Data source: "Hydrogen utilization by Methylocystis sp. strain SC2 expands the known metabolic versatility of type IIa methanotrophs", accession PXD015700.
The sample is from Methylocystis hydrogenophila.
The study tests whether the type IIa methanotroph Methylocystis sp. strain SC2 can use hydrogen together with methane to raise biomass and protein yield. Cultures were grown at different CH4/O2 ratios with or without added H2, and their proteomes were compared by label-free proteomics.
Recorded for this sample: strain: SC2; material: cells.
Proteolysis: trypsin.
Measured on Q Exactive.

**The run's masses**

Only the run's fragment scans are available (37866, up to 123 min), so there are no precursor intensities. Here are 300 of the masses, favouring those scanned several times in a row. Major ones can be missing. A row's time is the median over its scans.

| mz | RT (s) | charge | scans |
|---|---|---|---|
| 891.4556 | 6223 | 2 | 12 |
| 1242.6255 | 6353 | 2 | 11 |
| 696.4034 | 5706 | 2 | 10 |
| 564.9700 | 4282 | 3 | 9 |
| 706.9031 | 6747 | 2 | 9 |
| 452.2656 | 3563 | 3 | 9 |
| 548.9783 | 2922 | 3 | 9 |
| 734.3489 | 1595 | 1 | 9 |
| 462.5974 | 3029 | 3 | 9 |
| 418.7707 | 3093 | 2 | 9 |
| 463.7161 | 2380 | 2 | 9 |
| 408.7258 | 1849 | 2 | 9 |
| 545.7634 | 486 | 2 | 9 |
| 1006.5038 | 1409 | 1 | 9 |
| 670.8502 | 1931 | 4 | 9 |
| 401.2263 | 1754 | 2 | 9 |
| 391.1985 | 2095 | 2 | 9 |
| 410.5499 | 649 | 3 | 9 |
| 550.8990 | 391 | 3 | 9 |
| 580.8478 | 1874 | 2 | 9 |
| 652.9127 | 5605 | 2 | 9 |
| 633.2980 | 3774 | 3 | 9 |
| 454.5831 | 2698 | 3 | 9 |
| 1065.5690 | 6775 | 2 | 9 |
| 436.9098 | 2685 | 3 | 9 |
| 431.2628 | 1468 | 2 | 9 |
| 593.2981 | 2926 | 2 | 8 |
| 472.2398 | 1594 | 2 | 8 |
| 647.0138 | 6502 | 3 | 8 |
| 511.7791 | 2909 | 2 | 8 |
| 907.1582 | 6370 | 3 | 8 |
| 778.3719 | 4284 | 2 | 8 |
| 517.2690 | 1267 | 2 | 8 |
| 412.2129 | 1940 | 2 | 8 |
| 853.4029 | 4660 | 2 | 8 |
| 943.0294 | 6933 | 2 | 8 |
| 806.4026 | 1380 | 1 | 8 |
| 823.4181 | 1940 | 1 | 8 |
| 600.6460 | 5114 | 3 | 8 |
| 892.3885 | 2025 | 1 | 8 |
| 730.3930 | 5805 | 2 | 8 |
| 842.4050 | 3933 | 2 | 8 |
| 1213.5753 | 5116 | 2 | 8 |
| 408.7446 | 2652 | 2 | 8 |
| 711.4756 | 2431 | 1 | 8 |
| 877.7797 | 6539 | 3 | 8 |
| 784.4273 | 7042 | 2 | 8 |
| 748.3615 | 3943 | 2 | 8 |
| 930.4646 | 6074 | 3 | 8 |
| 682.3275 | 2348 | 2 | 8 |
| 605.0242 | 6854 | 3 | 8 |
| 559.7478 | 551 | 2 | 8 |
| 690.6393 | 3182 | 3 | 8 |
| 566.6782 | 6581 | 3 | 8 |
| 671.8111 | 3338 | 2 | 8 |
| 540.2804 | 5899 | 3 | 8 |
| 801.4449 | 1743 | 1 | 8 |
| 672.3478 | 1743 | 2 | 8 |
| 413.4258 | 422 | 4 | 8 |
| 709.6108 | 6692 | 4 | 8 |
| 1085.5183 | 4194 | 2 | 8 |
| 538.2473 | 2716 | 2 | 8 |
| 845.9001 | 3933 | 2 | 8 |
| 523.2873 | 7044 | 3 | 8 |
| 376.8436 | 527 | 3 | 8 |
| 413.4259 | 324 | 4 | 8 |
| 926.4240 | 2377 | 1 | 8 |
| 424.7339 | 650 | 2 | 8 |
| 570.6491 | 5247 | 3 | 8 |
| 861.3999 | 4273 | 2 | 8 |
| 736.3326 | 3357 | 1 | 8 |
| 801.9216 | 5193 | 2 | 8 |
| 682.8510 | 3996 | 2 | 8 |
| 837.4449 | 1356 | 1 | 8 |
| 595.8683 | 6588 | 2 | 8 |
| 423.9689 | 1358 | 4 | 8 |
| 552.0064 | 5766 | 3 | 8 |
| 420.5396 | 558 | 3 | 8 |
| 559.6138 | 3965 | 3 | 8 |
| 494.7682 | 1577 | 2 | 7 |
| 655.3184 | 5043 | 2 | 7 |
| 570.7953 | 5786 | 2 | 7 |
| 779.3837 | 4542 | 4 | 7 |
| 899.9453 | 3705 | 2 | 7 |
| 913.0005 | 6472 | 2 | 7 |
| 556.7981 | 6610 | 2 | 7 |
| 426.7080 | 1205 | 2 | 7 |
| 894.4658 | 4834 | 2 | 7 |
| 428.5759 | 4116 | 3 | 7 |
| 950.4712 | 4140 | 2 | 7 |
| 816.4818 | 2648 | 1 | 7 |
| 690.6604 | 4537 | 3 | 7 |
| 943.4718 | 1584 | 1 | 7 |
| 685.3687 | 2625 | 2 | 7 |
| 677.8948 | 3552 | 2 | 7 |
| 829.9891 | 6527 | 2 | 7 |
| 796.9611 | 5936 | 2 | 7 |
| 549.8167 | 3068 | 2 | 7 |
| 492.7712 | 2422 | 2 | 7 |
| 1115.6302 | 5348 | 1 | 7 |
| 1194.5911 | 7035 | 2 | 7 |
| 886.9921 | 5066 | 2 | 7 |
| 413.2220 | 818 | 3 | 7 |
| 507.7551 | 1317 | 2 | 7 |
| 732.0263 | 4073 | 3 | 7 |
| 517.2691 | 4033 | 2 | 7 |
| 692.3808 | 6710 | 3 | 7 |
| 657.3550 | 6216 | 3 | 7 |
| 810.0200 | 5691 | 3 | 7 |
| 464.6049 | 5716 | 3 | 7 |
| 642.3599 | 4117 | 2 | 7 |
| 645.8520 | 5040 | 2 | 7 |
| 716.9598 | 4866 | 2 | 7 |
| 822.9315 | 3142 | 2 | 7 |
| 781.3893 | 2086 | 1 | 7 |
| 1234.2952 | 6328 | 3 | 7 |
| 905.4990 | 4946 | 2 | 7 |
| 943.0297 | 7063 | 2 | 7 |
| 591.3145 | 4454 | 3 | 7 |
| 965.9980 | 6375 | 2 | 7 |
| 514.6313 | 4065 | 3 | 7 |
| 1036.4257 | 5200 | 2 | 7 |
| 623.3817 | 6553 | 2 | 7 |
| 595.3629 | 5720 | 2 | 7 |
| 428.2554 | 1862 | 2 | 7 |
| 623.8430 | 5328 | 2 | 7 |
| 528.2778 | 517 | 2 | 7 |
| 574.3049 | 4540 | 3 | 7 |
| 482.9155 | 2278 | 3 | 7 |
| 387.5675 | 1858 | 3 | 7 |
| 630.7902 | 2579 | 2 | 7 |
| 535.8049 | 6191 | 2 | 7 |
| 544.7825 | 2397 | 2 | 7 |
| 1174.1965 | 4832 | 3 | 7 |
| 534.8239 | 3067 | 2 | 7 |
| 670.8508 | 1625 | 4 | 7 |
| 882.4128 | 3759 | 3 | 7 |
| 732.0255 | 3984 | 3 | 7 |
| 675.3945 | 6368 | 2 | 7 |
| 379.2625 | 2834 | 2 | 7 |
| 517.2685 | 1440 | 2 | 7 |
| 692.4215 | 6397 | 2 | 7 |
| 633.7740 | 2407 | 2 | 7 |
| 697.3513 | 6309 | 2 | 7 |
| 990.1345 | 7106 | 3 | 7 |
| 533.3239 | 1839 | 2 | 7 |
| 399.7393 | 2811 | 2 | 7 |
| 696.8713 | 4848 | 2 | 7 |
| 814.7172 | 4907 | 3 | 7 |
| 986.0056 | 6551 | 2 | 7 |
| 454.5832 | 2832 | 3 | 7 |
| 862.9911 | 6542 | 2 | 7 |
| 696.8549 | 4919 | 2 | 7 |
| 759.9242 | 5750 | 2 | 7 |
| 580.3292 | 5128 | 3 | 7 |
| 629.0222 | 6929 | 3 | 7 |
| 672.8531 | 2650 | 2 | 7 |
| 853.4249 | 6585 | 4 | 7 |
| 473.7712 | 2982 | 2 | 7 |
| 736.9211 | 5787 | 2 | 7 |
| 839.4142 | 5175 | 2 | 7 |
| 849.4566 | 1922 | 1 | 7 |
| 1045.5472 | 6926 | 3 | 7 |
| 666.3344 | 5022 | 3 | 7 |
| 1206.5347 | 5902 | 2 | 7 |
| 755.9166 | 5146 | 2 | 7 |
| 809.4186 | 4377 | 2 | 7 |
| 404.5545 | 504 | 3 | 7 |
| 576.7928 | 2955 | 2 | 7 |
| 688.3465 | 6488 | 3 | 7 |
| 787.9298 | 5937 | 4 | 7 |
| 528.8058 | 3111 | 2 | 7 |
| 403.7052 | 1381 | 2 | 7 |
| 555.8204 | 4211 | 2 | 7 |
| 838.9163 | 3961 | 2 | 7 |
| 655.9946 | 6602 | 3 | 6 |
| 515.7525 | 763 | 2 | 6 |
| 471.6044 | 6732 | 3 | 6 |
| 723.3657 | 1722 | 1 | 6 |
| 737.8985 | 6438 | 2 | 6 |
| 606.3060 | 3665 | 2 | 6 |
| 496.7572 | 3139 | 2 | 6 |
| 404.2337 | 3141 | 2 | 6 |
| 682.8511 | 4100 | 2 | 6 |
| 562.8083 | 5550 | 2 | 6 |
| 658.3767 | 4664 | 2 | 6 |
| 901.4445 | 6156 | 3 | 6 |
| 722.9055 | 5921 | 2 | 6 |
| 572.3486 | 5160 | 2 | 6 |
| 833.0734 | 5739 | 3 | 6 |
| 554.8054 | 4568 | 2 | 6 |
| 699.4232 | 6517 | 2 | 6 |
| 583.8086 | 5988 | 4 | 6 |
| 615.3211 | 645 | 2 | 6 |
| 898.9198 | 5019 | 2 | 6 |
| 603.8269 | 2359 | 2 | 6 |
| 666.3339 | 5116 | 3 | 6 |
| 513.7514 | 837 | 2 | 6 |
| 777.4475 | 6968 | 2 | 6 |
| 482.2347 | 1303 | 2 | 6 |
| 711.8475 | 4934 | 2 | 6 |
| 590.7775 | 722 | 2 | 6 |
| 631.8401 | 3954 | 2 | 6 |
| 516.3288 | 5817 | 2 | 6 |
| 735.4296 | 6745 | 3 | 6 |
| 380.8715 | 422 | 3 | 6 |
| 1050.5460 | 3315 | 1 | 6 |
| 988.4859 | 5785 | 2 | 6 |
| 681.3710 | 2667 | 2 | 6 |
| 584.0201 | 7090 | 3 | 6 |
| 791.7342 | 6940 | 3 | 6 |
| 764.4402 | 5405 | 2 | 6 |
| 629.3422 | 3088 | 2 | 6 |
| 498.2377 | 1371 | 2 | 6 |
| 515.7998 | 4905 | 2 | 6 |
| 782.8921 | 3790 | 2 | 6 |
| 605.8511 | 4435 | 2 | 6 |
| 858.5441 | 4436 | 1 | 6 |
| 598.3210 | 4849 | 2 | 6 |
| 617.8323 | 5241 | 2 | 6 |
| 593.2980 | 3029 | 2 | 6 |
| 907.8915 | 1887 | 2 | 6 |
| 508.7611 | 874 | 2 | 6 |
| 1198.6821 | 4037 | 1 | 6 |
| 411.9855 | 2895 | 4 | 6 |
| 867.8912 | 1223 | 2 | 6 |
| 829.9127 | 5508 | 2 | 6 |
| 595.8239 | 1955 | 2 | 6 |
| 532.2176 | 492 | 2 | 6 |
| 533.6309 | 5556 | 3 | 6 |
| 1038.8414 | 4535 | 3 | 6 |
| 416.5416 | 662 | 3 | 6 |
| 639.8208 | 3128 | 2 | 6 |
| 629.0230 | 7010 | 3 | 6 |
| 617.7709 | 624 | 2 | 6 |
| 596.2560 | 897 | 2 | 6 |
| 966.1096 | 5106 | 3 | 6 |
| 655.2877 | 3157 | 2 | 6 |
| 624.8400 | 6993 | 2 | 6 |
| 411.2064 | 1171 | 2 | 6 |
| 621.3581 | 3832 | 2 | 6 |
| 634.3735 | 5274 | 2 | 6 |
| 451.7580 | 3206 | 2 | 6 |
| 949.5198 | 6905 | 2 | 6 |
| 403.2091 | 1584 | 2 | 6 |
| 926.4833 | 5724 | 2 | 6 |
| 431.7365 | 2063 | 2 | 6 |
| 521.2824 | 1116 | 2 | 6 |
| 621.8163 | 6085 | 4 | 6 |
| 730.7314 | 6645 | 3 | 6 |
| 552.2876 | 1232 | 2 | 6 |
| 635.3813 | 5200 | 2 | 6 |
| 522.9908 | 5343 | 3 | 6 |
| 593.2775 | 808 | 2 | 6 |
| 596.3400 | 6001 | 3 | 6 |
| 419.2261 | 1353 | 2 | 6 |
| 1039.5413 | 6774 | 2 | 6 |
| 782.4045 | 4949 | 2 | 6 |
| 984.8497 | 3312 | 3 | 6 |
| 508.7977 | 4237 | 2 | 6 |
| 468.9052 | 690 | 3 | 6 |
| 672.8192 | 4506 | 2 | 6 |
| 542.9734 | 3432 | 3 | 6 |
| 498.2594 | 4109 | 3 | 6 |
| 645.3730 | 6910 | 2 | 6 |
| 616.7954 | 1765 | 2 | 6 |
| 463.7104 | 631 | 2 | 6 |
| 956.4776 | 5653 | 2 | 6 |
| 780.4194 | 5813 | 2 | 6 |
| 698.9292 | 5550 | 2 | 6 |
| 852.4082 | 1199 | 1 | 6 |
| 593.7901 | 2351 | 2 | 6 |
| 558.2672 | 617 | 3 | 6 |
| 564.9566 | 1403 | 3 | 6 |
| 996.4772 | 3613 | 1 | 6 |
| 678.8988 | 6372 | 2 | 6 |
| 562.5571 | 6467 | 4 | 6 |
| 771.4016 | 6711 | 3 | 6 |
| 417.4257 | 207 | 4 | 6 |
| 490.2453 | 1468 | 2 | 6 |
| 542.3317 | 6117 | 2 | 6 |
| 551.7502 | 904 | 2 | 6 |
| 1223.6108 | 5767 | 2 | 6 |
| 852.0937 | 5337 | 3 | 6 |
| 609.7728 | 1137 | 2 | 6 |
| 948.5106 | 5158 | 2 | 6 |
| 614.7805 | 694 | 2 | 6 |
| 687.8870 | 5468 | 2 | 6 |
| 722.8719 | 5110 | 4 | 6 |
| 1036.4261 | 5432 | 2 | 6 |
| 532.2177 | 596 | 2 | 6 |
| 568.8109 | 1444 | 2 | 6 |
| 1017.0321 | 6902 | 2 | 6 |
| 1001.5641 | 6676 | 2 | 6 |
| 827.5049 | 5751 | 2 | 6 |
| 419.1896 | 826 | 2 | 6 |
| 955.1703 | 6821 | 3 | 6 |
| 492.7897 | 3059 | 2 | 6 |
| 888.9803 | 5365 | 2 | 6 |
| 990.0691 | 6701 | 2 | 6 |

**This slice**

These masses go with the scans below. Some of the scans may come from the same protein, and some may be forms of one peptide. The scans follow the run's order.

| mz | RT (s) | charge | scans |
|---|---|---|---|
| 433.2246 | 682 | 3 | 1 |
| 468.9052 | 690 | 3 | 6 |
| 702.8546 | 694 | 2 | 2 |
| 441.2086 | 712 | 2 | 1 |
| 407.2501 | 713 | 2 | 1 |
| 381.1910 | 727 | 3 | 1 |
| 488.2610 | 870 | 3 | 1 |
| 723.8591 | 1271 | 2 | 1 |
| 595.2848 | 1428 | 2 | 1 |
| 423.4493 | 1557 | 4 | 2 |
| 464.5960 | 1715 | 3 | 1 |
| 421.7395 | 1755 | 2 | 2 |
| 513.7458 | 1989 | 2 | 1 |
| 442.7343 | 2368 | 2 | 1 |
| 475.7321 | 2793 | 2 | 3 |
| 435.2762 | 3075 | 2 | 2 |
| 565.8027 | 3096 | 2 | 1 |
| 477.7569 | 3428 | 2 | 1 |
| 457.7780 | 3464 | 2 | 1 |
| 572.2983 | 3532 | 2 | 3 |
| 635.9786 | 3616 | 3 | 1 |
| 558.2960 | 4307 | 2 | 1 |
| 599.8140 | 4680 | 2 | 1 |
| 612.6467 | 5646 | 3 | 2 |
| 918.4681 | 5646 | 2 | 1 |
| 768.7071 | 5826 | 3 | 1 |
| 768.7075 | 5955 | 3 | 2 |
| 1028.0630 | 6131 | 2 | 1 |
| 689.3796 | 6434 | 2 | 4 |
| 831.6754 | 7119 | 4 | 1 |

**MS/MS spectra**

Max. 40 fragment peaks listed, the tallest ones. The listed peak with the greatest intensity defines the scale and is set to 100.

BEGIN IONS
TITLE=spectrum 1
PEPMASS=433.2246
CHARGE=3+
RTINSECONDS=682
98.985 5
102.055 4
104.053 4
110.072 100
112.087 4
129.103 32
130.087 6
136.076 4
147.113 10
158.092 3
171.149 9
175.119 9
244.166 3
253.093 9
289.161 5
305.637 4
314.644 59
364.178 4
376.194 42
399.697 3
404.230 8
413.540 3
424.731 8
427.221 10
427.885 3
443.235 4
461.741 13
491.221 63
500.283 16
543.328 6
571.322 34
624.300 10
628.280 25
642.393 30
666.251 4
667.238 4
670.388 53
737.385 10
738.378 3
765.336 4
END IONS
Identified fragments: none made
Assignment: not identified

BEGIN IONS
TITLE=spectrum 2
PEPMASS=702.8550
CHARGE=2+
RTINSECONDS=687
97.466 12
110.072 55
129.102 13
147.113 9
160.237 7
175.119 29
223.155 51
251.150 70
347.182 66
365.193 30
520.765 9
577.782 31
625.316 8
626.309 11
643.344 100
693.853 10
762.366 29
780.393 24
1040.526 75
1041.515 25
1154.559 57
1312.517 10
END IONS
Identified fragments: 175.12 = y1 +R, 643.34 = y5, 780.39 = y6 +H, 1040.53 = y8 +PY, 520.77 = y8²⁺, 1154.56 = y9 +N, 577.78 = y9²⁺, 251.15 = b2 +HL, 365.19 = b3 +N, 625.32 = b5 +PY, 762.37 = b6 +H, 626.31 = y5-NH3, 347.18 = b3-H2O, 223.16 = a2, 693.85 = prec-H2O²⁺, 110.07 = imm(H)
Assignment: HLNPYHPPHHR
Confidence: 99%

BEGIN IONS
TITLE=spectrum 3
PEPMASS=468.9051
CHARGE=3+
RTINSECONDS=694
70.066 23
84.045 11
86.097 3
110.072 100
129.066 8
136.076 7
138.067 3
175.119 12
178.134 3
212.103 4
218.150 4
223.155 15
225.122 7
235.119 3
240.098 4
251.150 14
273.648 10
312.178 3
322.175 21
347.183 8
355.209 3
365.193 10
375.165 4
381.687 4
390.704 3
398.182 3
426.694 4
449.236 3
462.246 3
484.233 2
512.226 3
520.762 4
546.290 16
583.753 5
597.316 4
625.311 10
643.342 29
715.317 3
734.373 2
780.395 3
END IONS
The same neutral mass as scan 2, at another charge and at about the same time. The peaks in common include scan 2's b2, b3, b5, y1, y5, y6 and y8²⁺.
Identified fragments: 175.12 = y1 +R, 312.18 = y2 +H, 449.24 = y3 +H, 225.12 = y3²⁺, 546.29 = y4 +P, 273.65 = y4²⁺, 643.34 = y5 +P, 322.18 = y5²⁺, 780.40 = y6 +H, 390.70 = y6²⁺, 520.76 = y8²⁺ +PY, 251.15 = b2 +HL, 365.19 = b3 +N, 462.25 = b4 +P, 625.31 = b5 +Y, 381.69 = b6²⁺ +H, 347.18 = b3-H2O, 223.16 = a2, 597.32 = a5, 212.10 = internal-NP, 235.12 = internal-HP, 375.17 = internal-NPY, 398.18 = internal-PYH, 512.23 = internal-NPYH, 70.07 = imm(P), 86.10 = imm(L/I), 110.07 = imm(H), 136.08 = imm(Y)
Assignment: HLNPYHPPHHR
Confidence: 99%

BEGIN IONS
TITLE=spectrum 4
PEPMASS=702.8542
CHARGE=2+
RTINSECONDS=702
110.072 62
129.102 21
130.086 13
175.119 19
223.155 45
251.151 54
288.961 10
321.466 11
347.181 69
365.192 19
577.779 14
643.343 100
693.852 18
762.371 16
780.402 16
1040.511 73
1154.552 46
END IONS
Same neutral mass as scan 3, at another charge and at about the same time. The peaks in common include scan 3's b2, b3, y1, y5 and y6.
Identified fragments: 175.12 = y1 +R, 643.34 = y5, 780.40 = y6 +H, 1040.51 = y8 +PY, 1154.55 = y9 +N, 577.78 = y9²⁺, 251.15 = b2 +HL, 365.19 = b3 +N, 762.37 = b6 +PYH, 347.18 = b3-H2O, 223.16 = a2, 693.85 = prec-H2O²⁺, 110.07 = imm(H)
Assignment: HLNPYHPPHHR
Confidence: 99%

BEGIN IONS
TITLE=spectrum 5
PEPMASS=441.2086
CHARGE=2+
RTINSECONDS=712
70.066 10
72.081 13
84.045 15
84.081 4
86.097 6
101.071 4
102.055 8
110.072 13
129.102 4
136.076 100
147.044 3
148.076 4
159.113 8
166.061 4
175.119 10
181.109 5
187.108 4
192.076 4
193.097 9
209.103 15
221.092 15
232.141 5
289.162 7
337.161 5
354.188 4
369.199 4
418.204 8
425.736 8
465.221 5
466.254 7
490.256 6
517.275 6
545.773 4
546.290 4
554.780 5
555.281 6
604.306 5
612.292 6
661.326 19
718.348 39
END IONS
Identified fragments: 175.12 = y1 +R, 289.16 = y2 +N, 418.20 = y3 +E, 517.28 = y4 +V, 604.31 = y5 +S, 661.33 = y6 +G, 718.35 = y7 +G, 221.09 = b2 +YG, 193.10 = a2, 159.11 = internal-SV-CO, 187.11 = internal-SV, 72.08 = imm(V), 84.05 = imm(E-H2O), 102.06 = imm(E), 136.08 = imm(Y)
Assignment: YGGSVENR
Confidence: 99%
Probably co-isolated: AHQQADEEERVPHGR, charge 4, m/z 440.46; its peaks: 209.10 = b2, 232.14 = y2, 337.16 = b3, 369.20 = y3, 465.22 = b4, 466.25 = y4

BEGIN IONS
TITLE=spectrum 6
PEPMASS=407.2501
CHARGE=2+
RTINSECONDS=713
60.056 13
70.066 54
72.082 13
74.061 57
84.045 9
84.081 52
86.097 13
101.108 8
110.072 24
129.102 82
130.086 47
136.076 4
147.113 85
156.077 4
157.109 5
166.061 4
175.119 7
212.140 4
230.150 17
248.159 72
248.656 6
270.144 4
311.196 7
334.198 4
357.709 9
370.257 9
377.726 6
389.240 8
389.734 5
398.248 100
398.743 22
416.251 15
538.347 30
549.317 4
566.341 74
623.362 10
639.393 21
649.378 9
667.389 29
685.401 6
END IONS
Identified fragments: 147.11 = y1 +K, 248.16 = y2 +T, 416.25 = y4 +PA, 398.25 = b4, 566.34 = b6 +PA, 667.39 = b7 +T, 334.20 = b7²⁺, 129.10 = y1-H2O, 130.09 = y1-NH3, 230.15 = y2-H2O, 549.32 = b6-NH3, 649.38 = b7-H2O, 370.26 = a4, 538.35 = a6, 639.39 = a7, 270.14 = internal-PAT, 70.07 = imm(P), 74.06 = imm(T), 84.08 = imm(K-NH3), 86.10 = imm(L/I), 101.11 = imm(K)
Assignment: RGALPATK
Confidence: 90%

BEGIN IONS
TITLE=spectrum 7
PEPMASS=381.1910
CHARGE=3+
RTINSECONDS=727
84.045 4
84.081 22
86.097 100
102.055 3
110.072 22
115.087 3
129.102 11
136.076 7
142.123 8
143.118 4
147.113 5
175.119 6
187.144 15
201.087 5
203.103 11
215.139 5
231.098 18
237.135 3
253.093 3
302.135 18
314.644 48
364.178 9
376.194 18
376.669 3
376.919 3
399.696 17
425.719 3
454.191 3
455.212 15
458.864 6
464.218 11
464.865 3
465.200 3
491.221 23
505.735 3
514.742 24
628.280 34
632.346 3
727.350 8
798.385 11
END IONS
Identified fragments: none made
Assignment: not identified

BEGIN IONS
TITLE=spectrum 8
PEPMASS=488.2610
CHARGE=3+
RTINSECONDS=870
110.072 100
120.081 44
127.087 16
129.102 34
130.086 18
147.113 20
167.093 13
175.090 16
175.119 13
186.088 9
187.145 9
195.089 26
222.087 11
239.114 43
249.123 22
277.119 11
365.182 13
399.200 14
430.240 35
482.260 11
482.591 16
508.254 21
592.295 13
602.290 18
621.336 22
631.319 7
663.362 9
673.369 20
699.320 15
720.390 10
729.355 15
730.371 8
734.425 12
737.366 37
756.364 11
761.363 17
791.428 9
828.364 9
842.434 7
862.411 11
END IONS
Identified fragments: 147.11 = y1 +K, 592.30 = y5, 729.36 = y6 +H, 365.18 = y6²⁺, 842.43 = y7 +L, 663.36 = y12²⁺, 195.09 = b2 +HG, 508.25 = b5 +AEL, 621.34 = b6 +I, 734.43 = b7 +L, 129.10 = y1-H2O, 130.09 = y1-NH3, 167.09 = a2, 482.26 = prec-H2O³⁺, 482.59 = prec-NH3³⁺, 110.07 = imm(H)
Assignment: HGAELILHGHNHK
Confidence: 99%

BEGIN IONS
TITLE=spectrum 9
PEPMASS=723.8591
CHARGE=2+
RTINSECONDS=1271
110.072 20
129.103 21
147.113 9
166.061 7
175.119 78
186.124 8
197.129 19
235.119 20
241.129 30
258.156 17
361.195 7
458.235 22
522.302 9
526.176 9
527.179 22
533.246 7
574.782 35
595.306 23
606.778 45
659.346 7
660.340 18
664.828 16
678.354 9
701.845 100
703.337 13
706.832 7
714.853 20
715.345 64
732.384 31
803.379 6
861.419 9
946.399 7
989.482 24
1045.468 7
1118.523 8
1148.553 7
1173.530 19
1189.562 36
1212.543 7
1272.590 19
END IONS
Identified fragments: 175.12 = y1 +R, 732.38 = y7, 861.42 = y8 +E, 989.48 = y9 +Q, 1118.52 = y10 +E, 1189.56 = y11 +A, 258.16 = b2 +TR, 458.24 = b4 +AE, 715.35 = b6 +QE, 946.40 = b8 +AC(cam), 1045.47 = b9 +V, 1173.53 = b11 +GA, 1272.59 = b12 +V, 664.83 = y12-NH3²⁺, 241.13 = b2-NH3, 714.85 = prec-H2O²⁺
Assignment: TRAEQEAC(cam)VGAVR
Confidence: 99%

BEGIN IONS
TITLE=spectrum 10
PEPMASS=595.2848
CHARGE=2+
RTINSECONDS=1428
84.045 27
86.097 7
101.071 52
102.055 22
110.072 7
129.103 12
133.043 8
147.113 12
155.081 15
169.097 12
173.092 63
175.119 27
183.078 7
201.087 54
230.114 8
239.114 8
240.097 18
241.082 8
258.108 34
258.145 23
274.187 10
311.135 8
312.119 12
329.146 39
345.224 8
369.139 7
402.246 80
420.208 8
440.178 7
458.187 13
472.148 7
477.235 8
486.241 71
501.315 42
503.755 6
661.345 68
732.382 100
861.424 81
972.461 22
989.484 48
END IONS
Against scan 9, the neutral mass is about 257.15 Da lighter. Shared peaks include scan 9's y1, y7, y8 and y9. Moved by the same mass: that scan's b4 to 201.09 (b2 here), b6 to 458.19 (b4 here).
Identified fragments: 175.12 = y1 +R, 274.19 = y2 +V, 345.22 = y3 +A, 402.25 = y4 +G, 501.32 = y5 +V, 661.35 = y6 +C(cam), 732.38 = y7 +A, 861.42 = y8 +E, 989.48 = y9 +Q, 201.09 = b2 +AE, 329.15 = b3 +Q, 458.19 = b4 +E, 972.46 = y9-NH3, 486.24 = y9-H2O²⁺, 183.08 = b2-H2O, 311.14 = b3-H2O, 312.12 = b3-NH3, 440.18 = b4-H2O, 173.09 = a2, 230.11 = internal-EQ-CO, 240.10 = internal-EQ-H2O, 258.11 = internal-EQ, 84.05 = imm(E-H2O), 101.07 = imm(Q), 102.06 = imm(E), 133.04 = imm(C(cam))
Assignment: AEQEAC(cam)VGAVR
Confidence: 99%

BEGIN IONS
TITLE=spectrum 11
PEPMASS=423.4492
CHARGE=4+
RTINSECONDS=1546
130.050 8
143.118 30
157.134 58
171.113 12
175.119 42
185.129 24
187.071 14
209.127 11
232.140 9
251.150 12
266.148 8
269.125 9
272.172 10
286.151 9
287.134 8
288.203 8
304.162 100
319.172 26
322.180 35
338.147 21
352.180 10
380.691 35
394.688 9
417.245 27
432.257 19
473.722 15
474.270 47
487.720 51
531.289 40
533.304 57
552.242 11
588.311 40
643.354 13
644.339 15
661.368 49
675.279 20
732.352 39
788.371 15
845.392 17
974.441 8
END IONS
Identified fragments: 175.12 = y1 +R, 304.16 = y2 +E, 417.25 = y3 +I, 209.13 = y3²⁺, 474.27 = y4 +G, 531.29 = y5 +G, 266.15 = y5²⁺, 588.31 = y6 +G, 251.15 = b2 +IH, 675.28 = b6, 338.15 = b6²⁺, 788.37 = b7 +L, 394.69 = b7²⁺, 845.39 = b8 +G, 974.44 = b9 +E, 487.72 = b9²⁺, 552.24 = b10²⁺ +E, 286.15 = y2-H2O, 287.13 = y2-NH3, 143.12 = internal-GL-CO, 171.11 = internal-GL, 187.07 = internal-GE
Assignment: IHDHDGLGEEGGGIER
Confidence: 99%

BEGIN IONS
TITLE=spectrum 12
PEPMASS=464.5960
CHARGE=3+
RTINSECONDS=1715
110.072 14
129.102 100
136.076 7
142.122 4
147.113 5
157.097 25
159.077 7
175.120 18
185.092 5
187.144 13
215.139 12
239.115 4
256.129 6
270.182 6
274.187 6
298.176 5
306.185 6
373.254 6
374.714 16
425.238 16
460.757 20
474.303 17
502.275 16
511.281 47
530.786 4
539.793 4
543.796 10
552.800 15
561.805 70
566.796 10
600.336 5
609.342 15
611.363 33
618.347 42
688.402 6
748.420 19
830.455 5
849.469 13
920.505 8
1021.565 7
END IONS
Identified fragments: 175.12 = y1 +R, 274.19 = y2 +V, 373.25 = y3 +V, 474.30 = y4 +T, 611.36 = y5 +H, 306.19 = y5²⁺, 748.42 = y6 +H, 374.71 = y6²⁺, 849.47 = y7 +T, 425.24 = y7²⁺, 920.51 = y8 +A, 460.76 = y8²⁺, 511.28 = y9²⁺ +T, 561.81 = y10²⁺ +T, 618.35 = y11²⁺ +L, 157.10 = b2 +GV, 270.18 = b3 +L, 502.28 = y9-H2O²⁺, 552.80 = y10-H2O²⁺, 600.34 = b12-H2O²⁺, 129.10 = a2, 187.14 = internal-LT-CO, 215.14 = internal-LT, 239.12 = internal-TH, 110.07 = imm(H)
Assignment: GVLTTATHHTVVR
Confidence: 99%

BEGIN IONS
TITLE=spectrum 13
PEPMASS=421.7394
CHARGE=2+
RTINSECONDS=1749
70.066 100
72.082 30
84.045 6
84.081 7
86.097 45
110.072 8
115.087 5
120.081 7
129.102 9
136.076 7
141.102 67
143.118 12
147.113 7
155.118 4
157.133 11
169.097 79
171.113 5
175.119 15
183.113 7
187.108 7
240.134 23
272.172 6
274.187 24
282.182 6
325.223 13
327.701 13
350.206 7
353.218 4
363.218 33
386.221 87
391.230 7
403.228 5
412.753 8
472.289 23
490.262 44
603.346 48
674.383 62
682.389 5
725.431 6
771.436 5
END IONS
Identified fragments: 175.12 = y1 +R, 274.19 = y2 +V, 403.23 = y3 +E, 490.26 = y4 +S, 603.35 = y5 +I, 674.38 = y6 +A, 771.44 = y7 +P, 386.22 = y7²⁺, 169.10 = b2 +AP, 240.13 = b3 +A, 353.22 = b4 +I, 141.10 = a2, 325.22 = a4, 282.18 = internal-PAI, 70.07 = imm(P), 72.08 = imm(V), 84.05 = imm(E-H2O), 86.10 = imm(L/I)
Assignment: APAISEVR
Confidence: 99%

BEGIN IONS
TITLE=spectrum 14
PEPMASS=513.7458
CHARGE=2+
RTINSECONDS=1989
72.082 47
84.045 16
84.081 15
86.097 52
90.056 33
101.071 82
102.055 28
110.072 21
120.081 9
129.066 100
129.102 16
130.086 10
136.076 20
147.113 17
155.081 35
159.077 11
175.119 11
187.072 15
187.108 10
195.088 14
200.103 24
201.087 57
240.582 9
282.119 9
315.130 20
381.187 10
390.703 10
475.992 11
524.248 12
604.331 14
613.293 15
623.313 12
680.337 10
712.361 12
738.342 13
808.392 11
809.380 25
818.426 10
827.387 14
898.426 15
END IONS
Identified fragments: 90.06 = y1 +A, 613.29 = y6, 712.36 = y7 +V, 827.39 = y8 +D, 898.43 = y9 +A, 129.07 = b2 +GA, 200.10 = b3 +A, 315.13 = b4 +D, 808.39 = b9, 201.09 = y2-H2O, 809.38 = y8-H2O, 101.07 = a2, 159.08 = internal-AD-CO, 187.07 = internal-AD, 195.09 = internal-GH, 282.12 = internal-GHS, 381.19 = internal-VGHS, 72.08 = imm(V), 84.05 = imm(E-H2O), 86.10 = imm(L/I), 102.06 = imm(E), 110.07 = imm(H)
Assignment: GAADVGHSLEA
Confidence: 99%

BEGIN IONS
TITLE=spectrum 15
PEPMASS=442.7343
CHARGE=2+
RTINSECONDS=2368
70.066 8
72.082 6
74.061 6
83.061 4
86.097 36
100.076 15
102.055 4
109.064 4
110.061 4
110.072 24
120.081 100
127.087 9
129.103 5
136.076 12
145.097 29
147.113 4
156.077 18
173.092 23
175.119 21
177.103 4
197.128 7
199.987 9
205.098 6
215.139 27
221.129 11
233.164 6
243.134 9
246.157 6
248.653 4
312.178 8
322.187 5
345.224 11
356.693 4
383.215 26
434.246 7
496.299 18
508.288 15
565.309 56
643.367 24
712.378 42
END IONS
Identified fragments: 175.12 = y1 +R, 246.16 = y2 +A, 345.22 = y3 +V, 508.29 = y4 +Y, 565.31 = y5 +G, 712.38 = y6 +F, 356.69 = y6²⁺, 173.09 = b2 +AT, 145.10 = a2, 177.10 = internal-FG-CO, 205.10 = internal-FG, 72.08 = imm(V), 74.06 = imm(T), 120.08 = imm(F), 136.08 = imm(Y)
Assignment: ATFGYVAR
Confidence: 99%

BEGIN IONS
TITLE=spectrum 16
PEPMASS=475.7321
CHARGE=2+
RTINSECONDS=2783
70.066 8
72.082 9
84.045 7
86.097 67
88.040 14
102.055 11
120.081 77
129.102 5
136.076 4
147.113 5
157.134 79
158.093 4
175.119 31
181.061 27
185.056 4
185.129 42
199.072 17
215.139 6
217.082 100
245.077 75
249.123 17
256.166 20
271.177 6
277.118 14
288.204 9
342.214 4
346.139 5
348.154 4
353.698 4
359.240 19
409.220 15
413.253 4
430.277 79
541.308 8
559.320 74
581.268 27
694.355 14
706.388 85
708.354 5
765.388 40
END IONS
Identified fragments: 175.12 = y1 +R, 288.20 = y2 +I, 359.24 = y3 +A, 430.28 = y4 +A, 559.32 = y5 +E, 706.39 = y6 +F, 353.70 = y6²⁺, 245.08 = b2 +DE, 158.09 = y1-NH3, 271.18 = y2-NH3, 342.21 = y3-NH3, 413.25 = y4-NH3, 541.31 = y5-H2O, 88.04 = a1, 217.08 = a2, 249.12 = internal-EF-CO, 277.12 = internal-EF, 348.15 = internal-FEA, 84.05 = imm(E-H2O), 86.10 = imm(L/I), 102.06 = imm(E), 120.08 = imm(F)
Assignment: DEFEAAIR
Confidence: 99%
Probably co-isolated: AIALGDAYR, charge 2, m/z 475.26; its peaks: 185.13 = b2, 256.17 = b3, 409.22 = y3, 581.27 = y5, 694.36 = y6, 765.39 = y7

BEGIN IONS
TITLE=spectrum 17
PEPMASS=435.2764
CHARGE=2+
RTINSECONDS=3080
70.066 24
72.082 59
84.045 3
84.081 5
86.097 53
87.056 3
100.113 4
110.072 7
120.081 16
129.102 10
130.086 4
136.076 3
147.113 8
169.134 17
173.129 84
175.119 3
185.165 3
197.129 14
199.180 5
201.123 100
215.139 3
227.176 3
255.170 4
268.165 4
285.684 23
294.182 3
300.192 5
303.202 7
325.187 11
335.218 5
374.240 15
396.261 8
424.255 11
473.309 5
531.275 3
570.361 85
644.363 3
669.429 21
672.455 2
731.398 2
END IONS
Identified fragments: none made
Assignment: unidentified

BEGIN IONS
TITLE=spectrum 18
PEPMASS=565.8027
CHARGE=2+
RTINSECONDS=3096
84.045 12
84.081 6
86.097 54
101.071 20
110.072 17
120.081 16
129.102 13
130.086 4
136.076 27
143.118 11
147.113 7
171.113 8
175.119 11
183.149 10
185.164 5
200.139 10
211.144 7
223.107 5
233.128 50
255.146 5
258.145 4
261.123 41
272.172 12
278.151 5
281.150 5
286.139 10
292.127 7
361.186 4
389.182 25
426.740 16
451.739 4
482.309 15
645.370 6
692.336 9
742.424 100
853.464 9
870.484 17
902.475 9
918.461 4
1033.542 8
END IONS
Identified fragments: 175.12 = y1 +R, 272.17 = y2 +P, 482.31 = y4 +PI, 645.37 = y5 +Y, 742.42 = y6 +P, 870.48 = y7 +Q, 1033.54 = y8 +Y, 261.12 = b2 +PY, 389.18 = b3 +Q, 255.15 = y2-NH3, 853.46 = y7-NH3, 233.13 = a2, 361.19 = a3, 183.15 = internal-PI-CO, 211.14 = internal-PI, 292.13 = internal-YQ, 84.05 = imm(Q-NH3), 86.10 = imm(L/I), 101.07 = imm(Q), 136.08 = imm(Y)
Assignment: PYQPYPIPR
Confidence: 99%

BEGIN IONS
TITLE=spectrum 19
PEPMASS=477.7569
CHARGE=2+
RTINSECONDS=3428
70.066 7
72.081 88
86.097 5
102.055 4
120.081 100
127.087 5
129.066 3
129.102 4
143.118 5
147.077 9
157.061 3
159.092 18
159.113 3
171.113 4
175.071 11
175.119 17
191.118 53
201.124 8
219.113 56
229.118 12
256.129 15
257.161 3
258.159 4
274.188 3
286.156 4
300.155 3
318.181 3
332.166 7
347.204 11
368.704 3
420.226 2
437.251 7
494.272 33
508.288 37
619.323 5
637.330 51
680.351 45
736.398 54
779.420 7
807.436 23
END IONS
Identified fragments: 175.12 = y1 +R, 274.19 = y2 +V, 437.25 = y3 +Y, 508.29 = y4 +A, 637.33 = y5 +E, 736.40 = y6 +V, 368.70 = y6²⁺, 807.44 = y7 +A, 219.11 = b2 +FA, 318.18 = b3 +V, 257.16 = y2-NH3, 420.23 = y3-NH3, 619.32 = y5-H2O, 191.12 = a2, 143.12 = internal-AV-CO, 171.11 = internal-AV, 201.12 = internal-VE-CO, 229.12 = internal-VE, 300.16 = internal-AVE, 72.08 = imm(V), 102.06 = imm(E), 120.08 = imm(F)
Assignment: FAVEAYVR
Confidence: 99%

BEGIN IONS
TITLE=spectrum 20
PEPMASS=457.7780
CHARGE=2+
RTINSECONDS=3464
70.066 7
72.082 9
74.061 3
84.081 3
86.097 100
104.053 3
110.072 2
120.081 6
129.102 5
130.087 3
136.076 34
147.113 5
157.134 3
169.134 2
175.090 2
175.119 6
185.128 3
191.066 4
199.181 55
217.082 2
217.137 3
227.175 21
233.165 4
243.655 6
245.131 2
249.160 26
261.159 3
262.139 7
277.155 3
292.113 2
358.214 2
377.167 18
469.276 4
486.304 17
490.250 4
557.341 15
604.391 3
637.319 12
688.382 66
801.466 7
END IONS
Identified fragments: 175.12 = y1 +R, 486.30 = y4 +PLT, 243.66 = y4²⁺, 557.34 = y5 +A, 688.38 = y6 +M, 801.47 = y7 +I, 227.18 = b2 +II, 358.21 = b3 +M, 469.28 = y4-NH3, 199.18 = a2, 217.14 = internal-IM-CO, 245.13 = internal-IM, 70.07 = imm(P), 74.06 = imm(T), 86.10 = imm(L/I), 104.05 = imm(M)
Assignment: IIMAPLTR
Confidence: 95%

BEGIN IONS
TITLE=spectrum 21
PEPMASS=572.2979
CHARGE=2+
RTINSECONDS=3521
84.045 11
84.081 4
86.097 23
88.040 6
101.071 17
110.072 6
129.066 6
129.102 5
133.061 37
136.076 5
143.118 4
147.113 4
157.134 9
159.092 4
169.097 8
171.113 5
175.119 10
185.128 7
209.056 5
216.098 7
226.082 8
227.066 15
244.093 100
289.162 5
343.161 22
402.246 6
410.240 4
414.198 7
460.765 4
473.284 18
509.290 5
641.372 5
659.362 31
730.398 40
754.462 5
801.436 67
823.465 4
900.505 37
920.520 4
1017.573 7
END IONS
Identified fragments: 175.12 = y1 +R, 289.16 = y2 +N, 402.25 = y3 +L, 473.28 = y4 +A, 659.36 = y5 +W, 730.40 = y6 +A, 801.44 = y7 +A, 900.51 = y8 +V, 244.09 = b2 +DQ, 343.16 = b3 +V, 414.20 = b4 +A, 226.08 = b2-H2O, 227.07 = b2-NH3, 88.04 = a1, 216.10 = a2, 143.12 = internal-VA-CO, 157.13 = internal-AL-CO, 171.11 = internal-VA, 185.13 = internal-AL, 84.05 = imm(Q-NH3), 86.10 = imm(L/I), 101.07 = imm(Q), 159.09 = imm(W)
Assignment: DQVAAWALNR
Confidence: 99%

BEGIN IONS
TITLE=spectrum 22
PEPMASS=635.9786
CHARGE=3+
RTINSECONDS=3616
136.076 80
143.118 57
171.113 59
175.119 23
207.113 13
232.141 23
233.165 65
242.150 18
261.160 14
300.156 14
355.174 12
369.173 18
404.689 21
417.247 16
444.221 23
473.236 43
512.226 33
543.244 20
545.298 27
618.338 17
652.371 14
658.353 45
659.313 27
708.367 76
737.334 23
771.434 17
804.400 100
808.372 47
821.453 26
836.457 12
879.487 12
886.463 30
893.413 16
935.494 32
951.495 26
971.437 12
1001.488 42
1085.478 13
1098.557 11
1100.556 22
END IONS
Identified fragments: 175.12 = y1 +R, 417.25 = y3 +IE, 545.30 = y4 +Q, 708.37 = y5 +Y, 821.45 = y6 +L, 935.49 = y7 +N, 1098.56 = y8 +Y, 512.23 = b5, 737.33 = b8 +PGA, 369.17 = b8²⁺, 808.37 = b9 +A, 404.69 = b9²⁺, 971.44 = b10 +Y, 1085.48 = b11 +N, 543.24 = b11²⁺, 136.08 = imm(Y)
Assignment: PGGHYPGAAYNLYQIER
Confidence: 99%

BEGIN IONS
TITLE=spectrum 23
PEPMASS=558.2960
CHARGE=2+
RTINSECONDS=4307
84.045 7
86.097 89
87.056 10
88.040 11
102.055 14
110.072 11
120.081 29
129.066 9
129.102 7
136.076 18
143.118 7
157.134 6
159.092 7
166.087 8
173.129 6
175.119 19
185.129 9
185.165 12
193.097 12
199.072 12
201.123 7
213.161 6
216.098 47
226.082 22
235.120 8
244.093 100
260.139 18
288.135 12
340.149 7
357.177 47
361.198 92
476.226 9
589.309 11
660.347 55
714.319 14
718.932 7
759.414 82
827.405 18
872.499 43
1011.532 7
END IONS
Identified fragments: 175.12 = y1 +R, 361.20 = y2 +W, 476.23 = y3 +D, 589.31 = y4 +I, 660.35 = y5 +A, 759.41 = y6 +V, 872.50 = y7 +I, 244.09 = b2 +NE, 357.18 = b3 +I, 226.08 = b2-H2O, 340.15 = b3-NH3, 87.06 = a1, 216.10 = a2, 157.13 = internal-AI-CO, 185.13 = internal-AI, 185.17 = internal-IV-CO, 213.16 = internal-IV, 84.05 = imm(E-H2O), 86.10 = imm(L/I), 88.04 = imm(D), 102.06 = imm(E), 159.09 = imm(W)
Assignment: NEIVAIDWR
Confidence: 99%

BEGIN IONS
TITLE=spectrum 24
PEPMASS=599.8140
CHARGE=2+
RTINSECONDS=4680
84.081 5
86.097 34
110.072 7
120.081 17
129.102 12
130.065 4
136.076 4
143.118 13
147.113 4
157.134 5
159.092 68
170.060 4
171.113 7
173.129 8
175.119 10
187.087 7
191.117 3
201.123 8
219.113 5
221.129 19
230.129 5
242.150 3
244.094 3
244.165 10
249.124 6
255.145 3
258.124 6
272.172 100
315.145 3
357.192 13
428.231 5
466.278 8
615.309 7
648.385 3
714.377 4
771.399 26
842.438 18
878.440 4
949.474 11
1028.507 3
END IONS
Identified fragments: 175.12 = y1 +R, 272.17 = y2 +P, 615.31 = y5 +DID, 714.38 = y6 +V, 771.40 = y7 +G, 842.44 = y8 +A, 1028.51 = y9 +W, 171.11 = b2 +GL, 357.19 = b3 +W, 428.23 = b4 +A, 255.15 = y2-NH3, 143.12 = a2, 230.13 = internal-WA-CO, 258.12 = internal-WA, 315.15 = internal-WAG, 86.10 = imm(L/I), 159.09 = imm(W)
Assignment: GLWAGVDIDPR
Confidence: 99%

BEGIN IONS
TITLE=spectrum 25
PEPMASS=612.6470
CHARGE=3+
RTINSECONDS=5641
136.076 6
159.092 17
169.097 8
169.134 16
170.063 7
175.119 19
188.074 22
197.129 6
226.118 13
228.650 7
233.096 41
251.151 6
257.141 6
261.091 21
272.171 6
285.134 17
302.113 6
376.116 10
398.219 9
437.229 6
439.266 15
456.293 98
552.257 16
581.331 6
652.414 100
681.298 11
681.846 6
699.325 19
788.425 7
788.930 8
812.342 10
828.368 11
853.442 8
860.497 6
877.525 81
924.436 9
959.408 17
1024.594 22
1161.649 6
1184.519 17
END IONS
Identified fragments: 175.12 = y1 +R, 456.29 = y4 +PAI, 228.65 = y4²⁺, 652.41 = y6 +PV, 877.53 = y8 +PQ, 439.27 = y8²⁺, 1024.59 = y9 +F, 1161.65 = y10 +H, 581.33 = y10²⁺, 788.43 = y13²⁺ +DWL, 261.09 = b2 +ME, 376.12 = b3 +D, 812.34 = b6 +WLH, 959.41 = b7 +F, 1184.52 = b9 +PQ, 860.50 = y8-NH3, 233.10 = a2, 169.10 = internal-PA, 169.13 = internal-PV-CO, 197.13 = internal-PV, 226.12 = internal-PQ, 251.15 = internal-LH, 257.14 = internal-HF-CO, 285.13 = internal-HF, 302.11 = internal-DW, 398.22 = internal-LHF, 437.23 = internal-WLH, 552.26 = internal-DWLH, 159.09 = imm(W), 788.93 = y13²⁺ iso1
Assignment: MEDWLHFPQPVPAIR
Confidence: 99%

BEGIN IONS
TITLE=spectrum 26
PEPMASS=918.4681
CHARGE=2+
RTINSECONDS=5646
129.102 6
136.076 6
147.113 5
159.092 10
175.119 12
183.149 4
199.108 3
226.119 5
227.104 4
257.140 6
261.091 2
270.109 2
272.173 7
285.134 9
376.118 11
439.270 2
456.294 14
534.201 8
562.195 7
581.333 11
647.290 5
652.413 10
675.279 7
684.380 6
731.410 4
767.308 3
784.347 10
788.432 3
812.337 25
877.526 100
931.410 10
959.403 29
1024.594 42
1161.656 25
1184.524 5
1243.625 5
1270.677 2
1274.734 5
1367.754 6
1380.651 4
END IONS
Same neutral mass as scan 25, at another charge and at about the same time. The peaks in common include scan 25's y4, y6, y8, y8²⁺, y9, y10, y10²⁺ and y13²⁺.
Identified fragments: 175.12 = y1 +R, 456.29 = y4 +PAI, 652.41 = y6 +PV, 877.53 = y8 +PQ, 439.27 = y8²⁺, 1024.59 = y9 +F, 1161.66 = y10 +H, 581.33 = y10²⁺, 1274.73 = y11 +L, 788.43 = y13²⁺ +DW, 261.09 = b2 +ME, 376.12 = b3 +D, 562.20 = b4 +W, 675.28 = b5 +L, 812.34 = b6 +H, 959.40 = b7 +F, 1184.52 = b9 +PQ, 1380.65 = b11 +PV, 534.20 = a4, 647.29 = a5, 784.35 = a6, 931.41 = a7, 226.12 = internal-PQ, 257.14 = internal-HF-CO, 285.13 = internal-HF, 159.09 = imm(W)
Assignment: MEDWLHFPQPVPAIR
Confidence: 99%

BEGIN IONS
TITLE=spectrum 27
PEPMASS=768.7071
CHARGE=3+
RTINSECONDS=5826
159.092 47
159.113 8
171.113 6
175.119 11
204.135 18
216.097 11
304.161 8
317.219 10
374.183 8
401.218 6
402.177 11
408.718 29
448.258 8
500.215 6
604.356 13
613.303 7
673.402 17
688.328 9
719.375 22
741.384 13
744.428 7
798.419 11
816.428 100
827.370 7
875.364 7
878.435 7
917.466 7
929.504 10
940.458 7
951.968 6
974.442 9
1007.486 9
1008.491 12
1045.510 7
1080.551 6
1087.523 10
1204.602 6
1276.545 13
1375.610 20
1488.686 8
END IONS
Identified fragments: 204.14 = y2 +GK, 317.22 = y3 +L, 159.11 = y3²⁺, 448.26 = y4 +M, 604.36 = y6 +GV, 719.38 = y7 +D, 816.43 = y8 +P, 408.72 = y8²⁺, 929.50 = y9 +L, 878.44 = y16²⁺, 951.97 = y17²⁺ +F, 216.10 = b3 +SGA, 402.18 = b4 +W, 1276.55 = b11, 1375.61 = b12 +V, 1488.69 = b13 +L, 798.42 = y8-H2O, 374.18 = a4, 171.11 = internal-LG, 500.22 = internal-PDGVM, 613.30 = internal-PDGVML, 159.09 = imm(W)
Assignment: SGAWFAFEHENVLPDGVMLGK
Confidence: 99%

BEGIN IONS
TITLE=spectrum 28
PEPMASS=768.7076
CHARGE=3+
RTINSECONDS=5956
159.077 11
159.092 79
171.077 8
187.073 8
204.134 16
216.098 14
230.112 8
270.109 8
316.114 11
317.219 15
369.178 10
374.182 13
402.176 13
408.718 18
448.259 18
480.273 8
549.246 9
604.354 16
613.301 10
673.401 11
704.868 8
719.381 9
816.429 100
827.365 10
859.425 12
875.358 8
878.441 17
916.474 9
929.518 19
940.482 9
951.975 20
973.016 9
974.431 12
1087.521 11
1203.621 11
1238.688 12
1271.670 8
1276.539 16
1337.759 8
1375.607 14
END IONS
Same precursor as scan 27, but 2 min later. Recurring here: scan 27's y4, y6, y7, y8, y8²⁺, y9, y16²⁺ and y17²⁺.
Identified fragments: 204.13 = y2 +GK, 317.22 = y3 +L, 448.26 = y4 +M, 604.35 = y6 +GV, 719.38 = y7 +D, 816.43 = y8 +P, 408.72 = y8²⁺, 929.52 = y9 +L, 1271.67 = y12 +ENV, 704.87 = y13²⁺ +H, 878.44 = y16²⁺ +AFE, 951.98 = y17²⁺ +F, 216.10 = b3 +SGA, 402.18 = b4 +W, 549.25 = b5 +F, 1276.54 = b11, 1375.61 = b12 +V, 374.18 = a4, 270.11 = internal-PDG, 369.18 = internal-PDGV, 613.30 = internal-PDGVML, 159.09 = imm(W)
Assignment: SGAWFAFEHENVLPDGVMLGK
Confidence: 99%

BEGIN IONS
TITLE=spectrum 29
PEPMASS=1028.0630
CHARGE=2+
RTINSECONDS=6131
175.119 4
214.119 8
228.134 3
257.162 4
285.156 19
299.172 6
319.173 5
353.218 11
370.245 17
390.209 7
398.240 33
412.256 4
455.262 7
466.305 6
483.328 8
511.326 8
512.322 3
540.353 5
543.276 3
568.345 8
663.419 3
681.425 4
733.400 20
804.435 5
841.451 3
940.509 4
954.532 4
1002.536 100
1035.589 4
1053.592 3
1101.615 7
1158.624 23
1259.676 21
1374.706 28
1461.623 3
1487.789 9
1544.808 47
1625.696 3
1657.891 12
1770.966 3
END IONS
Identified fragments: 175.12 = y1 +R, 319.17 = y3 +SG, 390.21 = y4 +A, 733.40 = y7 +PFV, 804.44 = y8 +A, 1002.54 = y10 +PT, 1101.62 = y11 +V, 1158.62 = y12 +G, 1259.68 = y13 +T, 1374.71 = y14 +D, 1487.79 = y15 +L, 1544.81 = y16 +G, 1657.89 = y17 +I, 1770.97 = y18 +L, 214.12 = b3 +GGV, 285.16 = b4 +A, 398.24 = b5 +L, 511.33 = b6 +I, 568.35 = b7 +G, 681.43 = b8 +L, 954.53 = b11 +DTG, 1053.59 = b12 +V, 663.42 = b8-H2O, 1035.59 = b12-H2O, 257.16 = a4, 370.25 = a5, 483.33 = a6, 540.35 = a7, 228.13 = internal-GVA
Assignment: GGVALIGLDTGVPTAPFVASGR
Confidence: 99%

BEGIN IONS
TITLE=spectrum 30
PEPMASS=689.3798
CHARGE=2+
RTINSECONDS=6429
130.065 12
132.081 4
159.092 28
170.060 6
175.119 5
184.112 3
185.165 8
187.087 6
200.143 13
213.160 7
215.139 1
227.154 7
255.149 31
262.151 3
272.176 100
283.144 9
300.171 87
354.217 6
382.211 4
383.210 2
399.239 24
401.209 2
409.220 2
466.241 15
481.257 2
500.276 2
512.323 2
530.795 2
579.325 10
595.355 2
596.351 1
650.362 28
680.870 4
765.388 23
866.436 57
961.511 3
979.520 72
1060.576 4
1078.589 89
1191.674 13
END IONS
Identified fragments: 175.12 = y1 +R, 262.15 = y2 +S, 409.22 = y3 +F, 466.24 = y4 +G, 579.33 = y5 +L, 650.36 = y6 +A, 765.39 = y7 +D, 866.44 = y8 +T, 979.52 = y9 +L, 1078.59 = y10 +V, 1191.67 = y11 +L, 300.17 = b2 +WL, 399.24 = b3 +V, 512.32 = b4 +L, 961.51 = y9-H2O, 481.26 = y9-H2O²⁺, 1060.58 = y10-H2O, 530.80 = y10-H2O²⁺, 595.36 = b5-H2O, 272.18 = a2, 680.87 = prec-NH3²⁺, 185.17 = internal-LV-CO, 213.16 = internal-LV, 215.14 = internal-LT, 159.09 = imm(W)
Assignment: WLVLTDALGFSR
Confidence: 99%

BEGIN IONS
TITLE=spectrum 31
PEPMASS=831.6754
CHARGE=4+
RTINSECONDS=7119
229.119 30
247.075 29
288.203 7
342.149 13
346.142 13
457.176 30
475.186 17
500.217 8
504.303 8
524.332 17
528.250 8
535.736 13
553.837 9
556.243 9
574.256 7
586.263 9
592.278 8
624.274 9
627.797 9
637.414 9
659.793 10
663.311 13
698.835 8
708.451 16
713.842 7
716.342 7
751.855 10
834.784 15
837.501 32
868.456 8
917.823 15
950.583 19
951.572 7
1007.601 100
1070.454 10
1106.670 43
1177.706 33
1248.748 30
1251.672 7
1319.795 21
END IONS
Identified fragments: 288.20 = y2 +IR, 524.33 = y4 +HV, 637.41 = y5 +L, 708.45 = y6 +A, 837.50 = y7 +E, 950.58 = y8 +L, 1007.60 = y9 +G, 504.30 = y9²⁺, 1106.67 = y10 +V, 553.84 = y10²⁺, 1177.71 = y11 +A, 1248.75 = y12 +A, 1319.80 = y13 +A, 1251.67 = y26²⁺, 834.78 = y26³⁺, 868.46 = y27³⁺ +T, 229.12 = b2 +EV, 475.19 = b4 +MD, 574.26 = b5 +V, 342.15 = b3-H2O, 457.18 = b4-H2O, 556.24 = b5-H2O, 247.08 = internal-MD, 346.14 = internal-VMD
Assignment: EVMDVFTPGSHGSTFGGNALAAAVGLEALHVIR
Confidence: 99%

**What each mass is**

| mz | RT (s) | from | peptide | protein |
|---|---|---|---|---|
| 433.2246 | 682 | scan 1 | unassigned | - |
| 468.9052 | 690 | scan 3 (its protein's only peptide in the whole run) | HLNPYHPPHHR | Uncharacterized protein (A0A3G8M0I6) (rests on one peptide) |
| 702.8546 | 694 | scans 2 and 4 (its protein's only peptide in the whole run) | HLNPYHPPHHR | Uncharacterized protein (A0A3G8M0I6) (rests on one peptide) |
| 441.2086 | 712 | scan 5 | YGGSVENR | Alkene reductase (A0ABX6EJG4) |
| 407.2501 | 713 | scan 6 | RGALPATK | pqqC |
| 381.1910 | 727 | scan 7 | unassigned | - |
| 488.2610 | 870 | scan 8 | HGAELILHGHNHK | a variant or close relative of Metallophosphoesterase (A0A3G8M628) |
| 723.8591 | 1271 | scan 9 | TRAEQEAC(cam)VGAVR | pqqC |
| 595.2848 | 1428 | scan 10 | AEQEAC(cam)VGAVR | pqqC |
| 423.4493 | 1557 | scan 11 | IHDHDGLGEEGGGIER | pqqC |
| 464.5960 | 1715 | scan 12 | GVLTTATHHTVVR | rocD |
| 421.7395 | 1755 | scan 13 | APAISEVR | rocD |
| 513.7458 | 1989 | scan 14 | GAADVGHSLEA | rocD |
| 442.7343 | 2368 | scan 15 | ATFGYVAR | Alkene reductase (A0ABX6EJG4) |
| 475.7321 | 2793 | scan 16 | DEFEAAIR | pqqC |
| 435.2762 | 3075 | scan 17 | unassigned | - |
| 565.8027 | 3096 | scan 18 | PYQPYPIPR | Alkene reductase (A0ABX6EJG4) |
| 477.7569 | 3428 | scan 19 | FAVEAYVR | pqqC |
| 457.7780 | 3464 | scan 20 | IIMAPLTR | Alkene reductase (A0ABX6EJG4) |
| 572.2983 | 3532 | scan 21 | DQVAAWALNR | pqqC |
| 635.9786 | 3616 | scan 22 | PGGHYPGAAYNLYQIER | Metallophosphoesterase (A0A3G8M628) |
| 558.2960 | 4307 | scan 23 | NEIVAIDWR | pqqC |
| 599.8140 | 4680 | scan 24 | GLWAGVDIDPR | rocD |
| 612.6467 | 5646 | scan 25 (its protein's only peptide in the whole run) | MEDWLHFPQPVPAIR | ctaA (rests on one peptide) |
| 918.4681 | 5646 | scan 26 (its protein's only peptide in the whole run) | MEDWLHFPQPVPAIR | ctaA (rests on one peptide) |
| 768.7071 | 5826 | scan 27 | SGAWFAFEHENVLPDGVMLGK | rocD |
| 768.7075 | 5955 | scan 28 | SGAWFAFEHENVLPDGVMLGK | rocD |
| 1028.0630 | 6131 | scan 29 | GGVALIGLDTGVPTAPFVASGR | Metallophosphoesterase (A0A3G8M628) |
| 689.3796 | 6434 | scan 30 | WLVLTDALGFSR | pqqC |
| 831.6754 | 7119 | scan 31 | EVMDVFTPGSHGSTFGGNALAAAVGLEALHVIR | a variant or close relative of rocD |

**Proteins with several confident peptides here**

- Scans 5, 15, 18 and 20: 4 peptides of Alkene reductase (F7D13_08150, A0ABX6EJG4, Methylocystis rosea). These scans cover residues 19-26, 133-141, 195-202 and 242-249 of its 362 residues.
- Scans 6, 9, 10, 11, 16, 19, 21, 23 and 30: 9 peptides of Pyrroloquinoline-quinone synthase (pqqC, A0ABX6EKJ2, Methylocystis rosea). These scans cover residues 2-10, 18-25, 50-59, 90-117, 124-139 and 209-221 of its 256 residues.
- Scans 8, 22 and 29: 3 peptides of Metallophosphoesterase (EHO51_07360, A0A3G8M628, Methylocystis rosea) or of its close relatives.
- Scans 12, 13, 14, 24, 27, 28 and 31: 6 peptides of ornithine aminotransferase (rocD, A0ABX6EFV4, Methylocystis rosea) or of its close relatives.